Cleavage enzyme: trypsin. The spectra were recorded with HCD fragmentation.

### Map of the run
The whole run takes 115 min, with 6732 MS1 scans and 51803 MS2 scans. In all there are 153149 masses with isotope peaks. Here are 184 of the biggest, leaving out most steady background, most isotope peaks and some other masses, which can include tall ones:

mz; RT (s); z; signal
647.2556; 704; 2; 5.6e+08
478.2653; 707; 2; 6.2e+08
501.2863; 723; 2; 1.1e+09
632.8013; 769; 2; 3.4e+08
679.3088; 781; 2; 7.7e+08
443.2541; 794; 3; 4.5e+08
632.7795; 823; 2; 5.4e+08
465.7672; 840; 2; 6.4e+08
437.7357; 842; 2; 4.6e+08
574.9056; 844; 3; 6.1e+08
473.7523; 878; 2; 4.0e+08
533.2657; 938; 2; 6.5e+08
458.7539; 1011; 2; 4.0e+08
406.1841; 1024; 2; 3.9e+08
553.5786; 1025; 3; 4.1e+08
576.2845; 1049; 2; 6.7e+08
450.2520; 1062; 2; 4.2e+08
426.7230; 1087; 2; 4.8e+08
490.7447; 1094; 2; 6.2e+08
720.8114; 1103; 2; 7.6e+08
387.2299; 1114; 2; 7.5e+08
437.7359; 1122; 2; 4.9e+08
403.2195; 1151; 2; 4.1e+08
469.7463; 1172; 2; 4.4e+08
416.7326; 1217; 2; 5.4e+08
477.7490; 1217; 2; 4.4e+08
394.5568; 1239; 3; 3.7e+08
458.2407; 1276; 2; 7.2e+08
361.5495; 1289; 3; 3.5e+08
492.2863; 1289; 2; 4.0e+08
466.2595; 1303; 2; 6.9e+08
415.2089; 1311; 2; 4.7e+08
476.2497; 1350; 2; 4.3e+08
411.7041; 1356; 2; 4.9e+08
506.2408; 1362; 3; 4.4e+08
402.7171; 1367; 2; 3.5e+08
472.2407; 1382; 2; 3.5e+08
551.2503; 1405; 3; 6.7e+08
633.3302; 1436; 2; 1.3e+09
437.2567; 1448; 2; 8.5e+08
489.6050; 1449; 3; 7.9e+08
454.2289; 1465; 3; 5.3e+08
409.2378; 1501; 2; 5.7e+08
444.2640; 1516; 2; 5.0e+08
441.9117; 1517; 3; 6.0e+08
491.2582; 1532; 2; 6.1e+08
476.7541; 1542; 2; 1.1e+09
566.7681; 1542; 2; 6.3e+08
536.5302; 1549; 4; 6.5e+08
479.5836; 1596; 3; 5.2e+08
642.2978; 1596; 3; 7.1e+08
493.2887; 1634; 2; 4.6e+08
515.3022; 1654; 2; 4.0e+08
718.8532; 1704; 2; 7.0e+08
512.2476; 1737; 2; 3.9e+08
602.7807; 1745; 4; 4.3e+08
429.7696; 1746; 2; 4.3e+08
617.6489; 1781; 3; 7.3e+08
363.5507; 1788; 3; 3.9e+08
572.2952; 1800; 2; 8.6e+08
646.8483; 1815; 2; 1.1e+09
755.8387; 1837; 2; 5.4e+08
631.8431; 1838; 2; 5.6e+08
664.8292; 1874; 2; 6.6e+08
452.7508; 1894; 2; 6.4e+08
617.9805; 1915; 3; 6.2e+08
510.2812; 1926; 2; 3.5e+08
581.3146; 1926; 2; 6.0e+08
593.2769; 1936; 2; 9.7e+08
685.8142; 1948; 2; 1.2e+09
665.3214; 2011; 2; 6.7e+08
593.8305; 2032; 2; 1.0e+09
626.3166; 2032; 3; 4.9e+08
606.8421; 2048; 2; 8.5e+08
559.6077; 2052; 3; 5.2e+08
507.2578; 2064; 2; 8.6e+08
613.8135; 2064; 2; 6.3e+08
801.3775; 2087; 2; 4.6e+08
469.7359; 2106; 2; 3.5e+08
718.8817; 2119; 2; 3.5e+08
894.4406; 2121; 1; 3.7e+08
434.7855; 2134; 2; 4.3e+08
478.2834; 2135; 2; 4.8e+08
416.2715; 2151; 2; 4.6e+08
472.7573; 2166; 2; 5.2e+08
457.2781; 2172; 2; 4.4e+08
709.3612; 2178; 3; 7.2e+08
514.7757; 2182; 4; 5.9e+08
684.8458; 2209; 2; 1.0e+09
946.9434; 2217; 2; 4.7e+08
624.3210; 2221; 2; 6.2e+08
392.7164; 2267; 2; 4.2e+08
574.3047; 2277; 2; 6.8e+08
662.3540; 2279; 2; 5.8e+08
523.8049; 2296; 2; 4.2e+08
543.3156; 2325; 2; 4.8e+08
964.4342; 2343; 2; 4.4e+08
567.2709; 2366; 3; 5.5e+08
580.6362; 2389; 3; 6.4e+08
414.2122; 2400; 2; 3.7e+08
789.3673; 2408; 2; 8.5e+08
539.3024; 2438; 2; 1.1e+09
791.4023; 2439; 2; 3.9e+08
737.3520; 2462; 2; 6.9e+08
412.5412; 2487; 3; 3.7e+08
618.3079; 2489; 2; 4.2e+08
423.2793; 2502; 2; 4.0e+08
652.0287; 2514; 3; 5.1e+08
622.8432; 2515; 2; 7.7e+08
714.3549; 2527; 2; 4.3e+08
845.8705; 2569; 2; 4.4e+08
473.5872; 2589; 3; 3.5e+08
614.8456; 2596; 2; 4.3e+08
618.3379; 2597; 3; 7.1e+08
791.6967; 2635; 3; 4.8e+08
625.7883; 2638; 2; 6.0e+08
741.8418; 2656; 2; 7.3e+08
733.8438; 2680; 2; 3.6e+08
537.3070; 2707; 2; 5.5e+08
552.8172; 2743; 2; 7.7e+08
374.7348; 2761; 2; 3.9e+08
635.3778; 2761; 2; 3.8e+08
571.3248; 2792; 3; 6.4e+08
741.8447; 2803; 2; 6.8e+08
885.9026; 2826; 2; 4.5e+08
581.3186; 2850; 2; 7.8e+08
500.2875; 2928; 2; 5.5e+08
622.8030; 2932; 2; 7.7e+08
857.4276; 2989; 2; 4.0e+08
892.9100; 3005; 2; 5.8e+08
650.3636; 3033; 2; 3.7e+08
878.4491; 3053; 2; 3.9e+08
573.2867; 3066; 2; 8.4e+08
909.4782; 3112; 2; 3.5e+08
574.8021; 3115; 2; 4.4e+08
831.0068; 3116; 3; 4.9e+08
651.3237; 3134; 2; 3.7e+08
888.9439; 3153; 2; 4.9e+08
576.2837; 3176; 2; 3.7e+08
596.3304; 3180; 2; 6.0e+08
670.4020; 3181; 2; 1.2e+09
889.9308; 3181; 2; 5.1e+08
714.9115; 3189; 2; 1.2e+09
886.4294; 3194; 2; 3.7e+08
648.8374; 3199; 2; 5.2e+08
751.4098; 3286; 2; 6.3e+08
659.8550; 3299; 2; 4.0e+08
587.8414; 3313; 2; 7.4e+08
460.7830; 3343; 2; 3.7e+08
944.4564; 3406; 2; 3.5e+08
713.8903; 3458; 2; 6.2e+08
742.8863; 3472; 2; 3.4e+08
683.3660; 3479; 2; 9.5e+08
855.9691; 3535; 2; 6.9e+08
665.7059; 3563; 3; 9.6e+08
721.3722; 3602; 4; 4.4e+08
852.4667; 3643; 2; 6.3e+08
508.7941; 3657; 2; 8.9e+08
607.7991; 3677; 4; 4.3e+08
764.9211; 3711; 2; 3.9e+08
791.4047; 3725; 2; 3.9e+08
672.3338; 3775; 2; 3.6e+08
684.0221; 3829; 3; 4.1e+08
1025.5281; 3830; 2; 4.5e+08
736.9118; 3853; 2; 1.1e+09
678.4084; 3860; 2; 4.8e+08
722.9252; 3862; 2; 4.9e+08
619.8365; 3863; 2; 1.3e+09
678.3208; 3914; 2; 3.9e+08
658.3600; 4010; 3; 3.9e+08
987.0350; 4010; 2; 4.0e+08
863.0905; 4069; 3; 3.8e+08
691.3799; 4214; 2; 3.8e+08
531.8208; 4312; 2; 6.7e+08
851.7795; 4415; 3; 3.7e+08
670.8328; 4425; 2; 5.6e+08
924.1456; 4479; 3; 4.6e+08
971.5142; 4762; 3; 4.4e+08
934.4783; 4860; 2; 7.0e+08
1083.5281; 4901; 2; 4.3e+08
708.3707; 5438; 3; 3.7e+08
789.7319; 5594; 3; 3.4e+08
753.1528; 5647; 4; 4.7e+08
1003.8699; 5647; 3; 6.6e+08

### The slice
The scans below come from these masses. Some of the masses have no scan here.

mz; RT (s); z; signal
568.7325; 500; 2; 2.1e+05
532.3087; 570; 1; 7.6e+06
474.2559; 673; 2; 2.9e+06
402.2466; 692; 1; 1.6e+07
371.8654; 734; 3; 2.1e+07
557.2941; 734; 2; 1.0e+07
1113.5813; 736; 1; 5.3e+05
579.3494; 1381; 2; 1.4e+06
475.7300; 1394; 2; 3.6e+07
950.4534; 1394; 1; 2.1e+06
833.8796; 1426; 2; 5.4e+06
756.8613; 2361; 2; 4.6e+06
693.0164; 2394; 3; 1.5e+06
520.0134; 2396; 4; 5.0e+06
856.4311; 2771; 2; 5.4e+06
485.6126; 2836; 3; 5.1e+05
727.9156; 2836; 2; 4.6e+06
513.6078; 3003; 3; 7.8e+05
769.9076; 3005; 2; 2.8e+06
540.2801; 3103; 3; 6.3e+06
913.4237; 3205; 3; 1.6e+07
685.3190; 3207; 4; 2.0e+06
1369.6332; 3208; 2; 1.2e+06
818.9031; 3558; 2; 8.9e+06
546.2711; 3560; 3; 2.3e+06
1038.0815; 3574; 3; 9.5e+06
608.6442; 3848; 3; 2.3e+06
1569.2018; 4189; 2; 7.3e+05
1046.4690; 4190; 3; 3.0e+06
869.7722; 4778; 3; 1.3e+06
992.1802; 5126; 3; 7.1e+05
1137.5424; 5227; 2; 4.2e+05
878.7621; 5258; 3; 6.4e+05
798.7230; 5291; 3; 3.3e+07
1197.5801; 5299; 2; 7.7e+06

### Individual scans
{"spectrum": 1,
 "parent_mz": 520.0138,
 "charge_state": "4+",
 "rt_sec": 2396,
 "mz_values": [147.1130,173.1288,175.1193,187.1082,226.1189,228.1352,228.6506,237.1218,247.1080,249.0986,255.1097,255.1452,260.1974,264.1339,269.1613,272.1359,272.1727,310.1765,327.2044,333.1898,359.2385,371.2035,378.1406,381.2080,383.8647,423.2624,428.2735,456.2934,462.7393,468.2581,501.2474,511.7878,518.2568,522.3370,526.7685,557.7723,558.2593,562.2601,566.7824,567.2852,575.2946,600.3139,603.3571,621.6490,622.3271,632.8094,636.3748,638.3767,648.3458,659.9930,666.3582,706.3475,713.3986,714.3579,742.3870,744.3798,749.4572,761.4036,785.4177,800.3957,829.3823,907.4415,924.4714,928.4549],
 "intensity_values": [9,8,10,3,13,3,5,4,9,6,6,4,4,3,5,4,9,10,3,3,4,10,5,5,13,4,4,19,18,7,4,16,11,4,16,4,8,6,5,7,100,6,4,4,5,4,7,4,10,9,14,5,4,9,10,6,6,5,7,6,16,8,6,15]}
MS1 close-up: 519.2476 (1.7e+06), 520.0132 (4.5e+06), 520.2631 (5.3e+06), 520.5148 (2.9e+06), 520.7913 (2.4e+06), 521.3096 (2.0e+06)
Identified fragments:
175.12 y1
187.11 a2
226.12 b4-NH3²⁺
255.15 y2-NH3
272.14 internal DR
272.17 y2
371.20 b3
381.21 y6²⁺
383.86 y9³⁺
428.27 y3
462.74 y7²⁺
468.26 b4
518.26 y8-NH3²⁺
526.77 y8²⁺
558.26 internal PPTFD
566.78 y9-NH3²⁺
567.29 y9-NH3²⁺ iso1
575.29 y9²⁺
621.65 y15³⁺
632.81 y10²⁺
648.35 b6-H2O
659.99 y16³⁺
666.36 b6
706.35 y11²⁺
744.38 y6-NH3
761.40 y6
907.44 y7-NH3
924.47 y7
928.45 b8
What it could be:
- VDRPPTFDPQYGFERPR (firm)

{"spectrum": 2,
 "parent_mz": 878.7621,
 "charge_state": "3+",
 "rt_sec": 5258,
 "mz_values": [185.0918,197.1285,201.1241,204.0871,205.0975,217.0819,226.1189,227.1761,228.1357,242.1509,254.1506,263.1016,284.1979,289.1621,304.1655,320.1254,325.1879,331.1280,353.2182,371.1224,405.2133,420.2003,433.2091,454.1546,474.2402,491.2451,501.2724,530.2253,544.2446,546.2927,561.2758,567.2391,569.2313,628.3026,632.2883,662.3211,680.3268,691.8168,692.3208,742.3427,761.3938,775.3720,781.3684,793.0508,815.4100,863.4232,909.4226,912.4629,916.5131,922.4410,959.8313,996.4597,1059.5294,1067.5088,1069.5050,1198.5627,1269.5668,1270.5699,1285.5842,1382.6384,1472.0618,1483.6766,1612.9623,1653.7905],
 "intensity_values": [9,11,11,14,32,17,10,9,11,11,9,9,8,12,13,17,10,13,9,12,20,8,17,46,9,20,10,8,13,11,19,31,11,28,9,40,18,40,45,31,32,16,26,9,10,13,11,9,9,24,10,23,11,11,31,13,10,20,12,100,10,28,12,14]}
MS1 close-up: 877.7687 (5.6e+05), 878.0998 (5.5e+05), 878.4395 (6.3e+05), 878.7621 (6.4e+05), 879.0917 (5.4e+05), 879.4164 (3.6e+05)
Identified fragments:
205.10 b2
242.15 internal LAG
289.16 y3
304.17 b3
331.13 internal ENS
405.21 a4
420.20 y4
433.21 b4
491.25 y5
530.23 b5-NH3
628.30 y6
691.82 y12²⁺
692.32 y12²⁺ iso1
742.34 y13²⁺
775.37 y7
922.44 y8
1069.51 y9
1198.56 y10
1285.58 y11
1382.64 y12
1483.68 y13
1653.79 y15
What it could be:
- GFVENSYLAGLTPSEFFFHAMGGR (good)

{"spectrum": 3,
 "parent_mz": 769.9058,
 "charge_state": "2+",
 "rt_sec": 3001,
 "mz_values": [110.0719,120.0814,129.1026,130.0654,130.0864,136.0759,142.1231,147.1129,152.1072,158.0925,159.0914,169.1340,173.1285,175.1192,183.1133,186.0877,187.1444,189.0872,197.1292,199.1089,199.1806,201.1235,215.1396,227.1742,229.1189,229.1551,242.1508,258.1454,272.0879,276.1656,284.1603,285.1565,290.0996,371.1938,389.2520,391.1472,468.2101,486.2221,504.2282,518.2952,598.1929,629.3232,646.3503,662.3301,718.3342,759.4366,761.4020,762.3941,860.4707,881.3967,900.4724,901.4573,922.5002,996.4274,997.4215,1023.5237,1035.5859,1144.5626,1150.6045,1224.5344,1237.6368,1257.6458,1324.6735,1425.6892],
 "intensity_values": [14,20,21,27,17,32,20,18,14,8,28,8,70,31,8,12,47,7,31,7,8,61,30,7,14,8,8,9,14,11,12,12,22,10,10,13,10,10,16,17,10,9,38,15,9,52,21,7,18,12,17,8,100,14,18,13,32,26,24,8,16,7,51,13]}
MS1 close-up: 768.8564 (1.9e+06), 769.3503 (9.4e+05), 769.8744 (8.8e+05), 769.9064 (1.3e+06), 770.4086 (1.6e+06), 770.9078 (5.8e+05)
Identified fragments:
136.08 immonium Y
158.09 y1-NH3
175.12 y1
187.14 a2
189.09 internal TS
197.13 b2-H2O
201.12 internal DI-CO
215.14 b2
229.12 internal DI
242.15 internal IQ
272.09 internal SSD-H2O
276.17 y2
284.16 b3-H2O
290.10 internal SSD
371.19 b4-H2O
389.25 y3
391.15 internal TSSD
486.22 b5-H2O
504.23 b5
518.30 y4
629.32 y5-NH3
646.35 y5
759.44 y6
761.40 parent-NH3²⁺
922.50 y7
1035.59 y8
1150.60 y9
1237.64 y10
1324.67 y11
What it could be:
- LTSSDIYIQEITR (firm)

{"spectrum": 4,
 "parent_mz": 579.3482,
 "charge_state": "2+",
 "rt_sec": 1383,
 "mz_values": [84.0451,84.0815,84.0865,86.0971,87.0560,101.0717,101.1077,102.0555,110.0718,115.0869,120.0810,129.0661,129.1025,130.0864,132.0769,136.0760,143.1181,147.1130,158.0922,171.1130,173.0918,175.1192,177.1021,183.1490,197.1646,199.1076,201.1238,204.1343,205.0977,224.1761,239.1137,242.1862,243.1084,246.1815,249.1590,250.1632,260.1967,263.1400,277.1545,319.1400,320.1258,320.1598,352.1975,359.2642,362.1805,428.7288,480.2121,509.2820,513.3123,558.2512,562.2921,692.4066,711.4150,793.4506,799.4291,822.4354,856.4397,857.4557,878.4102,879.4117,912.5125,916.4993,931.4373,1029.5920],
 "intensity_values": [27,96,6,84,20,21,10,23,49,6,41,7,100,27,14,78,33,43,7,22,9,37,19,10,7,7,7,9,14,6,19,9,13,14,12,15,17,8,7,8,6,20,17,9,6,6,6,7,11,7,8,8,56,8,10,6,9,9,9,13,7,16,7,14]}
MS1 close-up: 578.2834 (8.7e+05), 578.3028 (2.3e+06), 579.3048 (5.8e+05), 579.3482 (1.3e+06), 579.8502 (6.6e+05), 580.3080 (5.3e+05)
Identified fragments:
84.05 immonium Q-NH3
84.08 immonium K-NH3
86.10 immonium L/I
101.07 immonium Q
101.11 a1
129.10 y1-H2O
130.09 y1-NH3
147.11 y1
224.18 b2-H2O
242.19 b2
246.18 y2
359.26 y3
799.43 b8
912.51 b9
916.50 y9
1029.59 y10
What it could be:
- KLDATAQALVK (firm)

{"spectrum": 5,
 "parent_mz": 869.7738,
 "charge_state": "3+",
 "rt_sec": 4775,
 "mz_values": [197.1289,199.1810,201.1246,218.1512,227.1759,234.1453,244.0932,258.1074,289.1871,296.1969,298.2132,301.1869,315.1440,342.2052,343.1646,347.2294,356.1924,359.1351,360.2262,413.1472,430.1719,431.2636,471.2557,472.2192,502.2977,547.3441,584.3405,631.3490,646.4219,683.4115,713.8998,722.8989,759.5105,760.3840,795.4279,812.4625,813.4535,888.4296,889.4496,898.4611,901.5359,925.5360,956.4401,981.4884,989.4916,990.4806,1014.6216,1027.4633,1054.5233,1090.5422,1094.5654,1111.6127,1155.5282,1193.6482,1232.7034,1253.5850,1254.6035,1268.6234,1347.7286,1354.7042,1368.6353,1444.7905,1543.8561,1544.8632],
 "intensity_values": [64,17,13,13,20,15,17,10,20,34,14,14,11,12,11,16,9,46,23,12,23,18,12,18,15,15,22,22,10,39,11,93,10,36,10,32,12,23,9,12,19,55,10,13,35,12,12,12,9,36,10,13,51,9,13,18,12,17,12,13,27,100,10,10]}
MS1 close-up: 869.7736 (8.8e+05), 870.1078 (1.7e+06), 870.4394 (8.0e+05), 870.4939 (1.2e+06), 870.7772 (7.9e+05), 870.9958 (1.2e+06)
Identified fragments:
201.12 y2-NH3
218.15 y2
289.19 y3
342.21 b6²⁺
343.16 internal NDL
360.23 y4
430.17 internal WQD
431.26 y5
471.26 b4
502.30 y6
584.34 b5
631.35 y7
683.41 b6
760.38 y8
795.43 b7-NH3
812.46 b7
888.43 y9
925.54 b8
989.49 y10
1090.54 y11
1111.61 b9
1253.59 y12
1354.70 b11
1368.64 y13
What it could be:
- KNDLLVEIWQDYTTQEEAAAAAK (firm)

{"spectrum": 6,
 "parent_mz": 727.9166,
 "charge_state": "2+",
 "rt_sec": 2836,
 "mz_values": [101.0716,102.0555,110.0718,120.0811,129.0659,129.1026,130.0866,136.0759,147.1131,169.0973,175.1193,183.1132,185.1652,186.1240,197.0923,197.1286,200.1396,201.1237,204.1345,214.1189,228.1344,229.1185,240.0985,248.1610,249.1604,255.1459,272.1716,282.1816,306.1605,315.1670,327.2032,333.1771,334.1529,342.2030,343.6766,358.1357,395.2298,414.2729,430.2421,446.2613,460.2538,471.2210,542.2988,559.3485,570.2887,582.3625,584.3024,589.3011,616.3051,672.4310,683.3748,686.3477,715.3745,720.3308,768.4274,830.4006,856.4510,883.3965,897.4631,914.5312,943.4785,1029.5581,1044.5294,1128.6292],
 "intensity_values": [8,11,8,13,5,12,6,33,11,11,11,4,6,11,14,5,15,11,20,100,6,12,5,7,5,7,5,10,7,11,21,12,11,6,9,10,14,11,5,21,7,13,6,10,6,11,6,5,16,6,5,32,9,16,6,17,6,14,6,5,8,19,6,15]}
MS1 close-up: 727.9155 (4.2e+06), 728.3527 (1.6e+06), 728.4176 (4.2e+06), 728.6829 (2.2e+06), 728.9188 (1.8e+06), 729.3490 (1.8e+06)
Identified fragments:
101.07 immonium Q
102.06 immonium E
129.10 y1-H2O
130.09 y1-NH3
147.11 y1
186.12 a2
197.09 b2-NH3
204.13 y2
214.12 b2
315.17 y3-H2O
327.20 b3
333.18 y3
358.14 internal DNQ
446.26 y4
471.22 internal DNQL
559.35 y5
672.43 y6
914.53 y8
1029.56 y9
1128.63 y10
What it could be:
- VNIVDNQLIIEGK (firm)

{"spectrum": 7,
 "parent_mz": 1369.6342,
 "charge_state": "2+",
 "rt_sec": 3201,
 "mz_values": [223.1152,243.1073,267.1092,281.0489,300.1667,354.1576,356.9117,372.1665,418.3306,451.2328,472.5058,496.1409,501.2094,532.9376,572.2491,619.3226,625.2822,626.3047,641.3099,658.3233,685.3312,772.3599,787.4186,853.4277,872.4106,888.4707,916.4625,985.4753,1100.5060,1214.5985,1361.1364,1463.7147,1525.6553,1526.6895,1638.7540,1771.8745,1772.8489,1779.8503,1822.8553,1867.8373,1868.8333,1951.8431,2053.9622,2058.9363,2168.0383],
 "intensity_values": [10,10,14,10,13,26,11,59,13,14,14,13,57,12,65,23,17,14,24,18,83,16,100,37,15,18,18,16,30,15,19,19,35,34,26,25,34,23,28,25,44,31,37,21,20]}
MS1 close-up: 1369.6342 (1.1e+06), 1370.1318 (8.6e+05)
Identified fragments:
243.11 internal NQ
267.11 internal HE
354.16 b3-H2O
372.17 b3
451.23 internal HEAL
501.21 b4
572.25 b5
619.32 y5
641.31 internal PANQMV
685.33 b6
772.36 b7
787.42 y7
853.43 b8-H2O
916.46 y8
985.48 b9
1100.51 b10
1361.14 parent-NH3²⁺
1525.66 y13
1638.75 y14
1867.84 y16
1868.83 y16 iso1
1951.84 b17
2053.96 y18
What it could be:
- AYHEALSVNDITNSC[Carbamidomethyl]FEPANQMVK (firm)

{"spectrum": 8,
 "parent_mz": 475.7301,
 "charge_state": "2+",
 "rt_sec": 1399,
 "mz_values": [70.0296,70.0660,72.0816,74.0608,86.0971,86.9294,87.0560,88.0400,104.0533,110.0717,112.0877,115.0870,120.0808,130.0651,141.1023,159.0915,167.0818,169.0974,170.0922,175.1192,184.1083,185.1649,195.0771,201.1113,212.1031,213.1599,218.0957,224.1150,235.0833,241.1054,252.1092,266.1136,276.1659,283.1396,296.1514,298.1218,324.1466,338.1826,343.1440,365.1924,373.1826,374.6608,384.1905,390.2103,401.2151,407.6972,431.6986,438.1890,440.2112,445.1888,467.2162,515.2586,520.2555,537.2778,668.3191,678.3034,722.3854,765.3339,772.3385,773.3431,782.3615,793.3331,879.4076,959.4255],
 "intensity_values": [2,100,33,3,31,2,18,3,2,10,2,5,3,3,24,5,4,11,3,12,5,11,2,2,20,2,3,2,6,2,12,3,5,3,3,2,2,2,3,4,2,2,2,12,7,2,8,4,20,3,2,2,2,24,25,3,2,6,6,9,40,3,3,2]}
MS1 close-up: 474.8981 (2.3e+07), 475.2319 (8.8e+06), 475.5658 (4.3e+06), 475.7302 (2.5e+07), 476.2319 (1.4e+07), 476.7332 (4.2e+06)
Identified fragments:
70.07 immonium P
74.06 immonium T
87.06 immonium N
104.05 immonium M
112.09 immonium R-NH3
120.08 immonium F
141.10 a2
169.10 b2
175.12 y1
184.11 internal PN-CO
212.10 internal PN
266.11 b3-NH3
276.17 y2
283.14 b3
343.14 internal PNM
373.18 y3-NH3
390.21 y3
431.70 y7-NH3²⁺
440.21 y7²⁺
467.22 parent-NH3²⁺
520.26 y4-NH3
537.28 y4
668.32 y5
765.33 y6-NH3
782.36 y6
879.41 y7
What it could be:
- APNMFNTR (firm)

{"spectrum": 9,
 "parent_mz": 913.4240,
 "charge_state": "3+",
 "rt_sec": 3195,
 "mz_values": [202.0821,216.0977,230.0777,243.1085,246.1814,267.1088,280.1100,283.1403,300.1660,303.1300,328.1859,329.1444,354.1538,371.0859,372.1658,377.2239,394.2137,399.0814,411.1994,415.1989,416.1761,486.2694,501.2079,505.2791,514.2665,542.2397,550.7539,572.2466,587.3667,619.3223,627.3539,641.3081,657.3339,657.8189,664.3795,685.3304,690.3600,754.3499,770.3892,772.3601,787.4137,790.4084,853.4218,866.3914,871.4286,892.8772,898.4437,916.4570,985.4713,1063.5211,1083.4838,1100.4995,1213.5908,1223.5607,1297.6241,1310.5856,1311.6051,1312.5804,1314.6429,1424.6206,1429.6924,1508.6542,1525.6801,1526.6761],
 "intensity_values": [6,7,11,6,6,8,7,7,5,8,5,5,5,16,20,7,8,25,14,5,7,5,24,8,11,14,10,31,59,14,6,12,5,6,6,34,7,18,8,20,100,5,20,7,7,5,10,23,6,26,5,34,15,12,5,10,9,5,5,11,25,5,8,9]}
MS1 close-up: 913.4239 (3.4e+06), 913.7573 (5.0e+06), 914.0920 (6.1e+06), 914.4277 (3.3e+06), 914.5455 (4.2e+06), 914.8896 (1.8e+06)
Same neutral mass as scan 7, in a different charge state and at about the same time. Shared peaks include scan 7's b6, b7, b9, b10, y5, y7, y8 and y13.
Identified fragments:
202.08 internal NS
216.10 internal TN
230.08 internal ND
243.11 internal NQ
246.18 y2
267.11 internal HE
283.14 internal PAN
303.13 internal TNS
329.14 internal VND
354.15 b3-H2O
372.17 b3
377.22 y3
394.21 y7²⁺
411.20 internal PANQ
416.18 internal SVND
501.21 b4
505.28 y4
542.24 b10-NH3²⁺
550.75 b10²⁺
572.25 b5
619.32 y5
641.31 internal PANQMV
657.33 a6
657.82 b12²⁺
685.33 b6
690.36 y6
754.35 b7-H2O
770.39 y7-NH3
772.36 b7
787.41 y7
853.42 b8-H2O
871.43 b8
898.44 y8-H2O
916.46 y8
985.47 b9
1063.52 y9
1083.48 b10-NH3
1100.50 b10
1213.59 b11
1223.56 y10
1310.59 y11
1314.64 b12
1424.62 y12
1508.65 y13-NH3
1525.68 y13
1526.68 y13 iso1
What it could be:
- AYHEALSVNDITNSC[Carbamidomethyl]FEPANQMVK (firm)

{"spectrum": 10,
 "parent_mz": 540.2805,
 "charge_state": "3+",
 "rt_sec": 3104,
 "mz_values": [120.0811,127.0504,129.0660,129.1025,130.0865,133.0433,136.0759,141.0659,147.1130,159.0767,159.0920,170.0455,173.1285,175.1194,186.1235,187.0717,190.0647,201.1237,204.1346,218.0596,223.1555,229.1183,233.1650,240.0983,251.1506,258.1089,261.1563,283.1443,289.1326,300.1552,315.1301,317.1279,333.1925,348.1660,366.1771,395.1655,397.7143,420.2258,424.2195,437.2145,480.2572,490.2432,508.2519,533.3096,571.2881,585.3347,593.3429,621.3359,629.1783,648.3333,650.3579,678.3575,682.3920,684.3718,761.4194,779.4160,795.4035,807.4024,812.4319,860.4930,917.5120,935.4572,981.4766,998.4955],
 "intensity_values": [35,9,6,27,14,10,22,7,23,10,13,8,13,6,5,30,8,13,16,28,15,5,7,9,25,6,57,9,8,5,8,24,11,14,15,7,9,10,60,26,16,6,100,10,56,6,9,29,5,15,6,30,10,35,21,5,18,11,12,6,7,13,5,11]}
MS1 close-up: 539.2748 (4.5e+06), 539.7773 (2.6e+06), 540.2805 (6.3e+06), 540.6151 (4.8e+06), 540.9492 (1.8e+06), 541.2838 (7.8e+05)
Identified fragments:
120.08 immonium F
129.10 y1-H2O
130.09 y1-NH3
136.08 immonium Y
147.11 y1
159.08 internal DA-CO
186.12 y2-H2O
187.07 internal DA
201.12 internal LD-CO
204.13 y2
223.16 a2
229.12 internal LD
240.10 internal EQ-H2O
251.15 b2
258.11 internal EQ
261.16 y3
300.16 internal LDA
315.13 internal GEQ
348.17 b3-H2O
366.18 b3
424.22 y4
437.21 b4
480.26 a5
490.24 b5-H2O
508.25 b5
571.29 y5
593.34 a6
621.34 b6
650.36 a7
678.36 b7
684.37 y6
795.40 y7-NH3
807.40 b8
812.43 y7
935.46 b9
981.48 y9-NH3
998.50 y9
What it could be:
- HLDAALGEQLFYGGK (firm)

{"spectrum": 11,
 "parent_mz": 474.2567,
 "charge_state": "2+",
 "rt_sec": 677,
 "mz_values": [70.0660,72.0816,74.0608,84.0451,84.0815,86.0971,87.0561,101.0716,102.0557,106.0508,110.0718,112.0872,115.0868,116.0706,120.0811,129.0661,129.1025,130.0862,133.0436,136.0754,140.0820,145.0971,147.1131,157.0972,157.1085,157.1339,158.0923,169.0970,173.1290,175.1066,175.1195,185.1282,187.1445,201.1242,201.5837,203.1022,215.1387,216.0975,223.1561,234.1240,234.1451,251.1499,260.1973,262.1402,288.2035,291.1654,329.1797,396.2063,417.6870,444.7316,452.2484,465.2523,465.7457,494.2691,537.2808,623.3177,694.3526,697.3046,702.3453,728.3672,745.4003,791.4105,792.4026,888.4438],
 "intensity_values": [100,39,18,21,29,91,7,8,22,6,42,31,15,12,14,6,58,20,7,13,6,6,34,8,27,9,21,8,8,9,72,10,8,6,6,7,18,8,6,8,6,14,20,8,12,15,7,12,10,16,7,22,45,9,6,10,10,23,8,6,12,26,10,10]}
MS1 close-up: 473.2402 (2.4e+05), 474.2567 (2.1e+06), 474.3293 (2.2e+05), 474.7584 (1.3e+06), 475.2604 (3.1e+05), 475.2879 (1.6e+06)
Identified fragments:
70.07 immonium P
74.06 immonium T
84.05 immonium E-H2O
102.06 immonium E
112.09 immonium R-NH3
120.08 immonium F
157.11 y1-H2O
158.09 y1-NH3
175.12 y1
396.21 y7²⁺
465.25 parent-H2O²⁺
465.75 parent-NH3²⁺
494.27 y4
623.32 y5
694.35 y6
702.35 b6
791.41 y7
What it could be:
- RPAEFTAR (firm)

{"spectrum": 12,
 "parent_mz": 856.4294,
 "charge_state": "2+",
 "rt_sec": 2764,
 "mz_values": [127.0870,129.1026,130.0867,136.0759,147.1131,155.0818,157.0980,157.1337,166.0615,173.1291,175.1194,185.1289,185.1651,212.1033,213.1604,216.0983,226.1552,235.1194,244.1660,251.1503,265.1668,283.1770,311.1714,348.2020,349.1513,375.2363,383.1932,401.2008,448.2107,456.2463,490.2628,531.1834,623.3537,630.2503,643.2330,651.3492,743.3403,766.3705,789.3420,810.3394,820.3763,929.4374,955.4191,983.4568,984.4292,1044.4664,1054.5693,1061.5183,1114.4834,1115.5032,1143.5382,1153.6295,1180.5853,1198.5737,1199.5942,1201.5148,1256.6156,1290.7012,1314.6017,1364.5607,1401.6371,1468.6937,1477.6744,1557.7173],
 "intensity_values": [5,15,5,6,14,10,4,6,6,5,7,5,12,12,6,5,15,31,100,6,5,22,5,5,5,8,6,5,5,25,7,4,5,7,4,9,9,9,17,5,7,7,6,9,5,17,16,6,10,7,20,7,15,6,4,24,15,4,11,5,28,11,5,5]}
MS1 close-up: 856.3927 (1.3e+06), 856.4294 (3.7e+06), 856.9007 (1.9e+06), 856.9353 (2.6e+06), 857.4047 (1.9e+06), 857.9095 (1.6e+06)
Identified fragments:
129.10 y1-H2O
130.09 y1-NH3
136.08 immonium Y
147.11 y1
157.13 a2
185.13 b2
185.17 internal VI-CO
213.16 internal VI
226.16 y2-H2O
244.17 y2
251.15 internal LH
383.19 b4-H2O
401.20 b4
456.25 y4
531.18 internal HDYD
623.35 a6
651.35 b6
766.37 b7
929.44 b8
1044.47 b9
1061.52 y9
1143.54 b10
1198.57 y10
1256.62 b11
1468.69 b13
What it could be:
- ALSELHDYDVIPDPK (firm)
Another precursor seems to contribute: GPGVSLSMYNTDDSIR [z=2] - b2 155.08, y1 175.12, b3 212.10, b4 311.17, y3 375.24, y4 490.26, y7 820.38, y9 1114.48, y10 1201.51, y11 1314.60, y12 1401.64, y14 1557.72

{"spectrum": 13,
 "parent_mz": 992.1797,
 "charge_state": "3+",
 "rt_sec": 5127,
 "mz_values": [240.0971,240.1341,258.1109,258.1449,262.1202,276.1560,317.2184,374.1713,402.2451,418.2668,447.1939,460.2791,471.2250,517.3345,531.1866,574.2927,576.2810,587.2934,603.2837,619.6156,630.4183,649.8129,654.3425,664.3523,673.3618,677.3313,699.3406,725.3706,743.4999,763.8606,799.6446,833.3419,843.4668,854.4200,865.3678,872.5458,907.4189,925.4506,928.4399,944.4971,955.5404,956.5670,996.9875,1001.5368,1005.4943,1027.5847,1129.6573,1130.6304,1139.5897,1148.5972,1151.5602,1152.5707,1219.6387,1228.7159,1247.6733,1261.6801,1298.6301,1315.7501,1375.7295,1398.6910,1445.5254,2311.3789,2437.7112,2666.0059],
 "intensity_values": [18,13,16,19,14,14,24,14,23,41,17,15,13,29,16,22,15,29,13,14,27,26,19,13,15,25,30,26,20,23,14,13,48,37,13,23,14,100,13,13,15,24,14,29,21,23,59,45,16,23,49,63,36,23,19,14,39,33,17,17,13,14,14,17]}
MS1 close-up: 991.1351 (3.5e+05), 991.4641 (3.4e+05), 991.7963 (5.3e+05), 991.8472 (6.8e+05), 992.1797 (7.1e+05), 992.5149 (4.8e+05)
Identified fragments:
402.25 y4
574.29 y6
673.36 y7
725.37 b8
843.47 y9
1027.58 y11
1247.67 y13
1375.73 y15
What it could be:
- GFAHLAAGLTC[Carbamidomethyl]GLC[Carbamidomethyl]GLGAGYAIGIVGDAGVR (good)

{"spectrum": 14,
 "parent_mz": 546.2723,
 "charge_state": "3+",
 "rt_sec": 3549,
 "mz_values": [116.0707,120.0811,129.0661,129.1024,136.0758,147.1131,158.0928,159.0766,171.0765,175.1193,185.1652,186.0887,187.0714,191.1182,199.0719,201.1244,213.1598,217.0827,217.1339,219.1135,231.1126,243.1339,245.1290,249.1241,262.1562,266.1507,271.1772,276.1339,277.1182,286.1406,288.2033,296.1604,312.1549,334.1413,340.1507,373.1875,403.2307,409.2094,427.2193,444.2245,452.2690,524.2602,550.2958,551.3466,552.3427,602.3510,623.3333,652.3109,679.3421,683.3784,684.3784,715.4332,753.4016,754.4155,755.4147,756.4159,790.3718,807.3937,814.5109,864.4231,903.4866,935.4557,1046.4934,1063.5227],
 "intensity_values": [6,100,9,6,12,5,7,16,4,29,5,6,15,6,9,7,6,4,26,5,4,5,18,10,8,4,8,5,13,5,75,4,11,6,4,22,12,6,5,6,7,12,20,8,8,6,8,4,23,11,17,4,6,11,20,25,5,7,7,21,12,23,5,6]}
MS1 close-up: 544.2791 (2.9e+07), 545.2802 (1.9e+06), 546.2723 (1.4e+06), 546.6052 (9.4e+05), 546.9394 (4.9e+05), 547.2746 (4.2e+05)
Identified fragments:
120.08 immonium F
129.07 internal AG
158.09 y1-NH3
175.12 y1
186.09 internal GQ
199.07 b2-H2O
201.12 internal SL
217.08 b2
217.13 internal PF-CO
245.13 internal PF
249.12 internal EF-CO
271.18 y2-NH3
276.13 internal FQ
277.12 internal EF
288.20 y2
312.15 b3-H2O
373.19 internal PFQ
403.23 y3
409.21 b4-H2O
427.22 b4
444.22 internal PFQA
550.30 y4
679.34 y5
790.37 y6-NH3
807.39 y6
864.42 y7
935.46 y8
1046.49 y9-NH3
1063.52 y9
What it could be:
- ESLPFQAGQEFDLR (firm)

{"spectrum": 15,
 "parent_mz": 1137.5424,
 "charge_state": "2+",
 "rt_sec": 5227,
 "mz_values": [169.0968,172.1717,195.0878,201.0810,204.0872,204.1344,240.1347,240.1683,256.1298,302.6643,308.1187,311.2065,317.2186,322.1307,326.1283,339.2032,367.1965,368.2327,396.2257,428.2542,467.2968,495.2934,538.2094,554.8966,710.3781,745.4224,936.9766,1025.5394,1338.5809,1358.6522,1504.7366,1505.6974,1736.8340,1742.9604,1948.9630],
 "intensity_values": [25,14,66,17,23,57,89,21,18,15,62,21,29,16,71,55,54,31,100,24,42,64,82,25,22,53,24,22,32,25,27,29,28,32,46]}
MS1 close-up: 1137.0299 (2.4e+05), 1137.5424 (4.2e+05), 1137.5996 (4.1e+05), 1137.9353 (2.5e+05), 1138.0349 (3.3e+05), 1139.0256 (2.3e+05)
Identified fragments:
195.09 b2
204.13 y2
308.12 b3-H2O
326.13 b3
367.20 y3
538.21 b5
710.38 y6
What it could be:
- HGMPDPYFMALTMATELYGK at M+1 (good)

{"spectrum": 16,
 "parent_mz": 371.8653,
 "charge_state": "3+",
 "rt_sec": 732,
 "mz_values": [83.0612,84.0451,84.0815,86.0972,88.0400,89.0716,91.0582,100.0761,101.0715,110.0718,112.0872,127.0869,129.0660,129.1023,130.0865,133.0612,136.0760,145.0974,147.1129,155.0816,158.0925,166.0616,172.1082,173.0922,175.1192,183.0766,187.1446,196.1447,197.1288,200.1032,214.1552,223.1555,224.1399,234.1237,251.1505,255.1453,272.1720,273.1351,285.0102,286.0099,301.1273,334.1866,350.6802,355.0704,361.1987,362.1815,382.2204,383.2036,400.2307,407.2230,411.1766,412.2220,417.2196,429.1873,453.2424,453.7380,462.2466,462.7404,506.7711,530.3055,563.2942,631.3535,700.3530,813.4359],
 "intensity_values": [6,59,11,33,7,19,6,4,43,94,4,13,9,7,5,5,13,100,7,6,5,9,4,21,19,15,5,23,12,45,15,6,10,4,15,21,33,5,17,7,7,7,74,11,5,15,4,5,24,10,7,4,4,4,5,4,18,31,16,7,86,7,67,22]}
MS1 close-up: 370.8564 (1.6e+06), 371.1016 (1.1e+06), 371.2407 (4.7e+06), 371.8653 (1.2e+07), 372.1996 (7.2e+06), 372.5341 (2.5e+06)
Identified fragments:
84.05 immonium Q-NH3
86.10 immonium L/I
101.07 immonium Q
110.07 immonium H
112.09 immonium R-NH3
136.08 immonium Y
145.10 a2
155.08 b2-H2O
158.09 y1-NH3
172.11 internal AQ-CO
173.09 b2
175.12 y1
200.10 internal AQ
223.16 internal IH-CO
251.15 internal IH
255.15 y2-NH3
272.17 y2
273.14 internal HY-CO
301.13 internal HY
350.68 y5²⁺
382.22 y3-H2O
383.20 y3-NH3
400.23 y3
407.22 y6²⁺
429.19 internal HYQ
462.74 y7-NH3²⁺
506.77 y8²⁺
563.29 y4
700.35 y5
813.44 y6
What it could be:
- TAQIHYQPR (firm)

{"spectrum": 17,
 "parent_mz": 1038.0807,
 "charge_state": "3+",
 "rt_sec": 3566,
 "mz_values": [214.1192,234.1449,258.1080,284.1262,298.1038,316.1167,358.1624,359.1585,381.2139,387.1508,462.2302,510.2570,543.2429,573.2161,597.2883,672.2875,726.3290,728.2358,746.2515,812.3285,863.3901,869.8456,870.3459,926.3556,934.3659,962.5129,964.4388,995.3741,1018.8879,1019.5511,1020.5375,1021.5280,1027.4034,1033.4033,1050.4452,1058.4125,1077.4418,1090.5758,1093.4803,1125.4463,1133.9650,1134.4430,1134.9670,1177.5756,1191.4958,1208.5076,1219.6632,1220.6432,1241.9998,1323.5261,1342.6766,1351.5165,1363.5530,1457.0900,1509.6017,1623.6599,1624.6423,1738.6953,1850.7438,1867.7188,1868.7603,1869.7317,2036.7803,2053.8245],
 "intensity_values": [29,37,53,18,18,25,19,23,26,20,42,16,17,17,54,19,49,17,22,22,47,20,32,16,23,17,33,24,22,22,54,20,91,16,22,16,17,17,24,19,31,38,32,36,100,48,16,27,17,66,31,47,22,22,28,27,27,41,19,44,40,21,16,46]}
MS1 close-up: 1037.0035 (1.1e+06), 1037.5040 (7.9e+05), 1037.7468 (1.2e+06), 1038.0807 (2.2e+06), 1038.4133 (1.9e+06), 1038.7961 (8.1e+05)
Identified fragments:
214.12 internal VN
234.14 y2
258.11 b3
298.10 internal EGE-H2O
316.12 internal EGE
359.16 a4
381.21 y3
387.15 b4
510.26 y4
597.29 y5
726.33 y6
728.24 b7-H2O
746.25 b7
812.33 y13²⁺
863.39 y7
869.85 y14²⁺
870.35 y14²⁺ iso1
934.37 y15²⁺
964.44 y8
1018.89 y16-NH3²⁺
1027.40 y16²⁺
1093.48 y9
1125.45 y18-NH3²⁺
1133.97 y18²⁺
1191.50 y10-NH3
1208.51 y10
1323.53 y11
1509.60 y12
1623.66 y13
1738.70 y14
1867.72 y15
2036.78 y16-NH3
2053.82 y16
What it could be:
- AEGEEDDVNVWEDNWDDETHESEFSK at M+1 (good)

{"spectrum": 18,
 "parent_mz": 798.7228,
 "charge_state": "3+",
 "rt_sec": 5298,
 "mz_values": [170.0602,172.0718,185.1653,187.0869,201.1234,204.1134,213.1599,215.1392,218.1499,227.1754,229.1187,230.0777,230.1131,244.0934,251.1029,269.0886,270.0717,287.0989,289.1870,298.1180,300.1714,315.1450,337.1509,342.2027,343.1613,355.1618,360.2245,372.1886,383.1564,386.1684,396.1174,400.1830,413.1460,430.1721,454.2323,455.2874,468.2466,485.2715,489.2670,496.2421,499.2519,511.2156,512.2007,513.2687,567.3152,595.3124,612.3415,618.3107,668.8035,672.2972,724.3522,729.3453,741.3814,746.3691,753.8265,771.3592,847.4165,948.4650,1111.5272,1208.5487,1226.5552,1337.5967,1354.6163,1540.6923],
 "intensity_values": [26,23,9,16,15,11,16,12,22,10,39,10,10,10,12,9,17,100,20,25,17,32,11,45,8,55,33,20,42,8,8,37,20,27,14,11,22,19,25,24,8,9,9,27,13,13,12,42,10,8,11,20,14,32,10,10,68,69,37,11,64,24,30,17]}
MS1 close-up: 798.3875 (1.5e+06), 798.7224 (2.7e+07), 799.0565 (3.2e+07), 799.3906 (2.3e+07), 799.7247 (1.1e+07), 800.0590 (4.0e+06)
Identified fragments:
172.07 b2
185.17 internal LV-CO
201.12 y2-NH3
213.16 internal LV
218.15 y2
227.18 internal LL
229.12 internal DL
230.08 internal ND
230.11 internal TQ
244.09 internal QD
269.09 b3-H2O
270.07 b3-NH3
287.10 b3
289.19 y3
300.17 internal IW
315.15 internal WQ
342.20 internal DLL
343.16 internal NDL
360.22 y4
372.19 a4
383.16 b4-NH3
400.18 b4
430.17 internal WQD
455.29 internal LLVE
485.27 a5
489.27 y5
496.24 b5-NH3
513.27 b5
595.31 b6-NH3
612.34 b6
618.31 y6
668.80 y12-H2O²⁺
724.35 b7-NH3
729.35 y7-NH3
741.38 b7
746.37 y7
847.42 y8
948.47 y9
1111.53 y10
1208.55 y11-H2O
1226.56 y11
1337.60 y12-NH3
1354.62 y12
1540.69 y13
What it could be:
- GNDLLVEIWQDYTTQEEAAAK (firm)

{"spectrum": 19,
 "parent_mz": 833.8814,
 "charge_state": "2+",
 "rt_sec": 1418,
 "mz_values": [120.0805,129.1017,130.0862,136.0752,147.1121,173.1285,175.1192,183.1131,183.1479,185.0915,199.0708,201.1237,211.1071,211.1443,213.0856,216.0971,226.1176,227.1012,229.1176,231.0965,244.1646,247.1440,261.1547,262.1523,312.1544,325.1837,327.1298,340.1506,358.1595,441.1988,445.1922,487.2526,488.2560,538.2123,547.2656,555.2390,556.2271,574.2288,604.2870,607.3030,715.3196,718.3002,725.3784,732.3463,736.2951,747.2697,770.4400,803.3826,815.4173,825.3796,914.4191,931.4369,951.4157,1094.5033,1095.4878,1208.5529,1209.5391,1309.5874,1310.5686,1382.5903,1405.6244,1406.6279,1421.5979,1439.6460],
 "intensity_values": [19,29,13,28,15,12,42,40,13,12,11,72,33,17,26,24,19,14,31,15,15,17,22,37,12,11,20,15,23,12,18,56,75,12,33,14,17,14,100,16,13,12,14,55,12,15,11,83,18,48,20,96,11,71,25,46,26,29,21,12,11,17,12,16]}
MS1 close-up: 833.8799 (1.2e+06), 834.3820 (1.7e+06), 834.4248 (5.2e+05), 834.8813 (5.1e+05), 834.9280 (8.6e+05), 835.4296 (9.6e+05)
Identified fragments:
136.08 immonium Y
175.12 y1
185.09 internal PS
201.12 a2
211.11 b2-H2O
213.09 internal ET-H2O
216.10 internal TN
229.12 b2
231.10 internal ET
340.15 b3-H2O
358.16 b3
441.20 b4-H2O
547.27 y5
555.24 b5-H2O
556.23 b5-NH3
604.29 y6
715.32 y7-NH3
718.30 b6-H2O
732.35 y7
803.38 y8
914.42 y9-NH3
931.44 y9
1094.50 y10
1208.55 y11
1309.59 y12
1421.60 y13-NH3
What it could be:
- EVETNYQAQGPSGMR (firm)

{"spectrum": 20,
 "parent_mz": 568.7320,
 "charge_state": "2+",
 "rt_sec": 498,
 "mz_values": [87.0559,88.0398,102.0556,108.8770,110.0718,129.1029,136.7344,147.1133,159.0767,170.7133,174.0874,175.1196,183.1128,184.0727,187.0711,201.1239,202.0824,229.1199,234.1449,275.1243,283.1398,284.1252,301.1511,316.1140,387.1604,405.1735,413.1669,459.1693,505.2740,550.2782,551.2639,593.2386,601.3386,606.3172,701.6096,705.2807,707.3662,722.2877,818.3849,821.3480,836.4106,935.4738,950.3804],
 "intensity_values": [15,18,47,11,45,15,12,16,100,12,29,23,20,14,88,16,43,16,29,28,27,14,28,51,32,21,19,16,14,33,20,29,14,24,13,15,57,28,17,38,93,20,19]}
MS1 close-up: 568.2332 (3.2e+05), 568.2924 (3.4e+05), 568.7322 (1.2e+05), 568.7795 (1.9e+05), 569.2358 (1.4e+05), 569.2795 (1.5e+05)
Identified fragments:
88.04 a1
102.06 immonium E
129.10 y1-H2O
147.11 y1
159.08 a2
187.07 b2
234.14 y2
316.11 b3
593.24 y5
722.29 y6
821.35 y7
950.38 y8
What it could be:
- DAEVEDEDSK (firm)

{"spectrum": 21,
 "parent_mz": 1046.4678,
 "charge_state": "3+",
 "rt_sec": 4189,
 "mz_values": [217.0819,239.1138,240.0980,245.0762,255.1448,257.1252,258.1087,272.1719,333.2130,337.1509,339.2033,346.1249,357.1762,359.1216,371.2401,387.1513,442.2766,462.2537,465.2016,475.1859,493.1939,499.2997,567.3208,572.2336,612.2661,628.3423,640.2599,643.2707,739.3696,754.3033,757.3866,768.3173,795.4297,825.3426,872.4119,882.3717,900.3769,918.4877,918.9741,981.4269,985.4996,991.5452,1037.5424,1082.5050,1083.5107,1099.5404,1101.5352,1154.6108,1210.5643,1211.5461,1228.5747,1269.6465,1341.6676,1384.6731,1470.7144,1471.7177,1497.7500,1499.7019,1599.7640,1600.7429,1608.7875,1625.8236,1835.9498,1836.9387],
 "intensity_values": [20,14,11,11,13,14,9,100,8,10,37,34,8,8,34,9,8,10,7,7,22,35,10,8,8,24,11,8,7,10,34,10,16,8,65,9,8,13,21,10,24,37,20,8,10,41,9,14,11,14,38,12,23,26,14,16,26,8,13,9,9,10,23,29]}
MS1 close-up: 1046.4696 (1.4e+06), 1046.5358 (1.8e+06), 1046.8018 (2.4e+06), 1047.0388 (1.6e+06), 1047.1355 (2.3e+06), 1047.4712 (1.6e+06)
Identified fragments:
217.08 b2
240.10 internal QE-H2O
245.08 internal DE
255.14 y2-NH3
258.11 internal QE
272.17 y2
346.12 b3
357.18 internal LEN
359.12 internal DDQ
371.24 y3
387.15 internal QEE
442.28 y4
465.20 a4
475.19 b4-H2O
493.19 b4
499.30 y5
612.27 a5
628.34 y6
640.26 b5
739.37 y7-H2O
757.39 y7
768.32 b6
825.34 b7
872.41 y8
882.37 b8
981.43 b9
985.50 y9
1082.51 y10-NH3
1083.51 y10-NH3 iso1
1099.54 y10
1210.56 y11-H2O
1211.55 y11-NH3
1228.57 y11
1341.67 y12
1470.71 y13
1471.72 y13 iso1
1599.76 y14
What it could be:
- TDEFFQGGVDDQAQEELENLDEEGAVPR (firm)
Another precursor seems to contribute: QQPLQLDDYPVSFVESVK [z=2] - b2 257.13, y3 333.21, y4 462.25, y7 795.43, y9 991.55, y10 1154.61, y11 1269.65, b12 1384.67, y13 1497.75, y16 1835.95

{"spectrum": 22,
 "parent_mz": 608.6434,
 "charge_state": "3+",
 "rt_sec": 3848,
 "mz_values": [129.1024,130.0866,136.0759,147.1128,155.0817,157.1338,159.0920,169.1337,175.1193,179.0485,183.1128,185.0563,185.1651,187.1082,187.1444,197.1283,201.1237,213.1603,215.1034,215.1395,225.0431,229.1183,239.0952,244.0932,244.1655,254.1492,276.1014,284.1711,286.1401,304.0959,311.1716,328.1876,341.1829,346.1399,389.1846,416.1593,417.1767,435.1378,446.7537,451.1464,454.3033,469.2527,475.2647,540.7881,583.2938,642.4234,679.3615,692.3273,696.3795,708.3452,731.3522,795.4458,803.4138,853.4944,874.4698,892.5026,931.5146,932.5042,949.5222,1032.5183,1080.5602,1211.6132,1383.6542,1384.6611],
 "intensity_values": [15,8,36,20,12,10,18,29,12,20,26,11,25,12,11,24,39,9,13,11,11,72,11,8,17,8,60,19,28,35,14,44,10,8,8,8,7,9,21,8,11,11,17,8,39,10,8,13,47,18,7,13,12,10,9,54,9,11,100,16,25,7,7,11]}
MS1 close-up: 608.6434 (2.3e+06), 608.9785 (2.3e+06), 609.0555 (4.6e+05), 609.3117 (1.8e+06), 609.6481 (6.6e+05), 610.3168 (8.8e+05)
Identified fragments:
129.10 y1-H2O
130.09 y1-NH3
147.11 y1
155.08 internal GP
169.13 internal PV-CO
185.17 internal VI-CO
187.11 internal DV-CO
197.13 internal PV
201.12 a2
213.16 internal VI
215.10 internal DV
229.12 b2
254.15 internal GPV
284.17 y2
286.14 internal IGD
304.10 internal GDM
328.19 b3
435.14 internal GDMM
446.75 y8²⁺
469.25 y4
475.26 y9²⁺
540.79 y10²⁺
583.29 y5
679.36 y6-NH3
692.33 y13²⁺
696.38 y6
795.45 y7
892.50 y8
932.50 y9-NH3
949.52 y9
1080.56 y10
1211.61 y11
1383.65 y13
1384.66 y13 iso1
What it could be:
- LDVIGDMMGPVLNNAHK (firm)

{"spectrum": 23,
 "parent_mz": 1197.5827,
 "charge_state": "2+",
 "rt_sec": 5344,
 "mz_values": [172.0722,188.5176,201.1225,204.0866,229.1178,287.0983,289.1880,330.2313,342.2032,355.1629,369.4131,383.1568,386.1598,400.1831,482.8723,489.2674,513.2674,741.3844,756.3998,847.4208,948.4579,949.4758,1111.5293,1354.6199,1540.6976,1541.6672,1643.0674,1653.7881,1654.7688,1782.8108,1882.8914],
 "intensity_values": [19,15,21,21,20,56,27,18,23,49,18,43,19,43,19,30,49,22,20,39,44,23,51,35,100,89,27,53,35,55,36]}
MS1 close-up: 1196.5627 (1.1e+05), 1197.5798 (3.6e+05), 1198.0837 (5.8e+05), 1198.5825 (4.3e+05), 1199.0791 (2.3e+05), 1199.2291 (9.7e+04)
Same neutral mass as scan 18, in a different charge state. Recurring here: that scan's b7, y3, y5, y8, y9, y10, y12 and y13.
Identified fragments:
172.07 b2
201.12 y2-NH3
229.12 internal DL
287.10 b3
289.19 y3
342.20 internal DLL
383.16 b4-NH3
400.18 b4
489.27 y5
513.27 b5
741.38 b7
847.42 y8
948.46 y9
1111.53 y10
1354.62 y12
1540.70 y13
1653.79 y14
1782.81 y15
What it could be:
- GNDLLVEIWQDYTTQEEAAAK (firm)

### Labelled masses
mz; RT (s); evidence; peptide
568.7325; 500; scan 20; DAEVEDEDSK
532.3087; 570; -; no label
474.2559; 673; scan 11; RPAEFTAR
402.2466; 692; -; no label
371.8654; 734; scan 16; TAQIHYQPR
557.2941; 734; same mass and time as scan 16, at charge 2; TAQIHYQPR
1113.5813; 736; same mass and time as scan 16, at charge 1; TAQIHYQPR
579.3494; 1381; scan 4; KLDATAQALVK
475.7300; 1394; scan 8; APNMFNTR
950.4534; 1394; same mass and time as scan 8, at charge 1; APNMFNTR
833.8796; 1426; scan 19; EVETNYQAQGPSGMR
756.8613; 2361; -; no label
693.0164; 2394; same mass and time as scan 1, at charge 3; VDRPPTFDPQYGFERPR
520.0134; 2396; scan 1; VDRPPTFDPQYGFERPR
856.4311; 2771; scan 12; ALSELHDYDVIPDPK
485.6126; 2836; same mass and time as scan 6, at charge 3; VNIVDNQLIIEGK
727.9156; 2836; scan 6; VNIVDNQLIIEGK
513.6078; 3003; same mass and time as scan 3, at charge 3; LTSSDIYIQEITR
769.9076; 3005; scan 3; LTSSDIYIQEITR
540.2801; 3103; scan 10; HLDAALGEQLFYGGK
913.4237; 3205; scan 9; AYHEALSVNDITNSC[Carbamidomethyl]FEPANQMVK
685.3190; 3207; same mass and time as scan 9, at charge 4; AYHEALSVNDITNSC[Carbamidomethyl]FEPANQMVK
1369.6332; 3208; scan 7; AYHEALSVNDITNSC[Carbamidomethyl]FEPANQMVK
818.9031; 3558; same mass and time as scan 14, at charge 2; ESLPFQAGQEFDLR
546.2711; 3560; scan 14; ESLPFQAGQEFDLR
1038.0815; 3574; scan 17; AEGEEDDVNVWEDNWDDETHESEFSK at M+1
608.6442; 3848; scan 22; LDVIGDMMGPVLNNAHK
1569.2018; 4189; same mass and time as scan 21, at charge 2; TDEFFQGGVDDQAQEELENLDEEGAVPR
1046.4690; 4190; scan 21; TDEFFQGGVDDQAQEELENLDEEGAVPR
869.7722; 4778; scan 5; KNDLLVEIWQDYTTQEEAAAAAK
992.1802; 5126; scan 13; GFAHLAAGLTC[Carbamidomethyl]GLC[Carbamidomethyl]GLGAGYAIGIVGDAGVR
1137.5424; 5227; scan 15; HGMPDPYFMALTMATELYGK at M+1
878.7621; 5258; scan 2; GFVENSYLAGLTPSEFFFHAMGGR
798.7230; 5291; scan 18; GNDLLVEIWQDYTTQEEAAAK
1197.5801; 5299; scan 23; GNDLLVEIWQDYTTQEEAAAK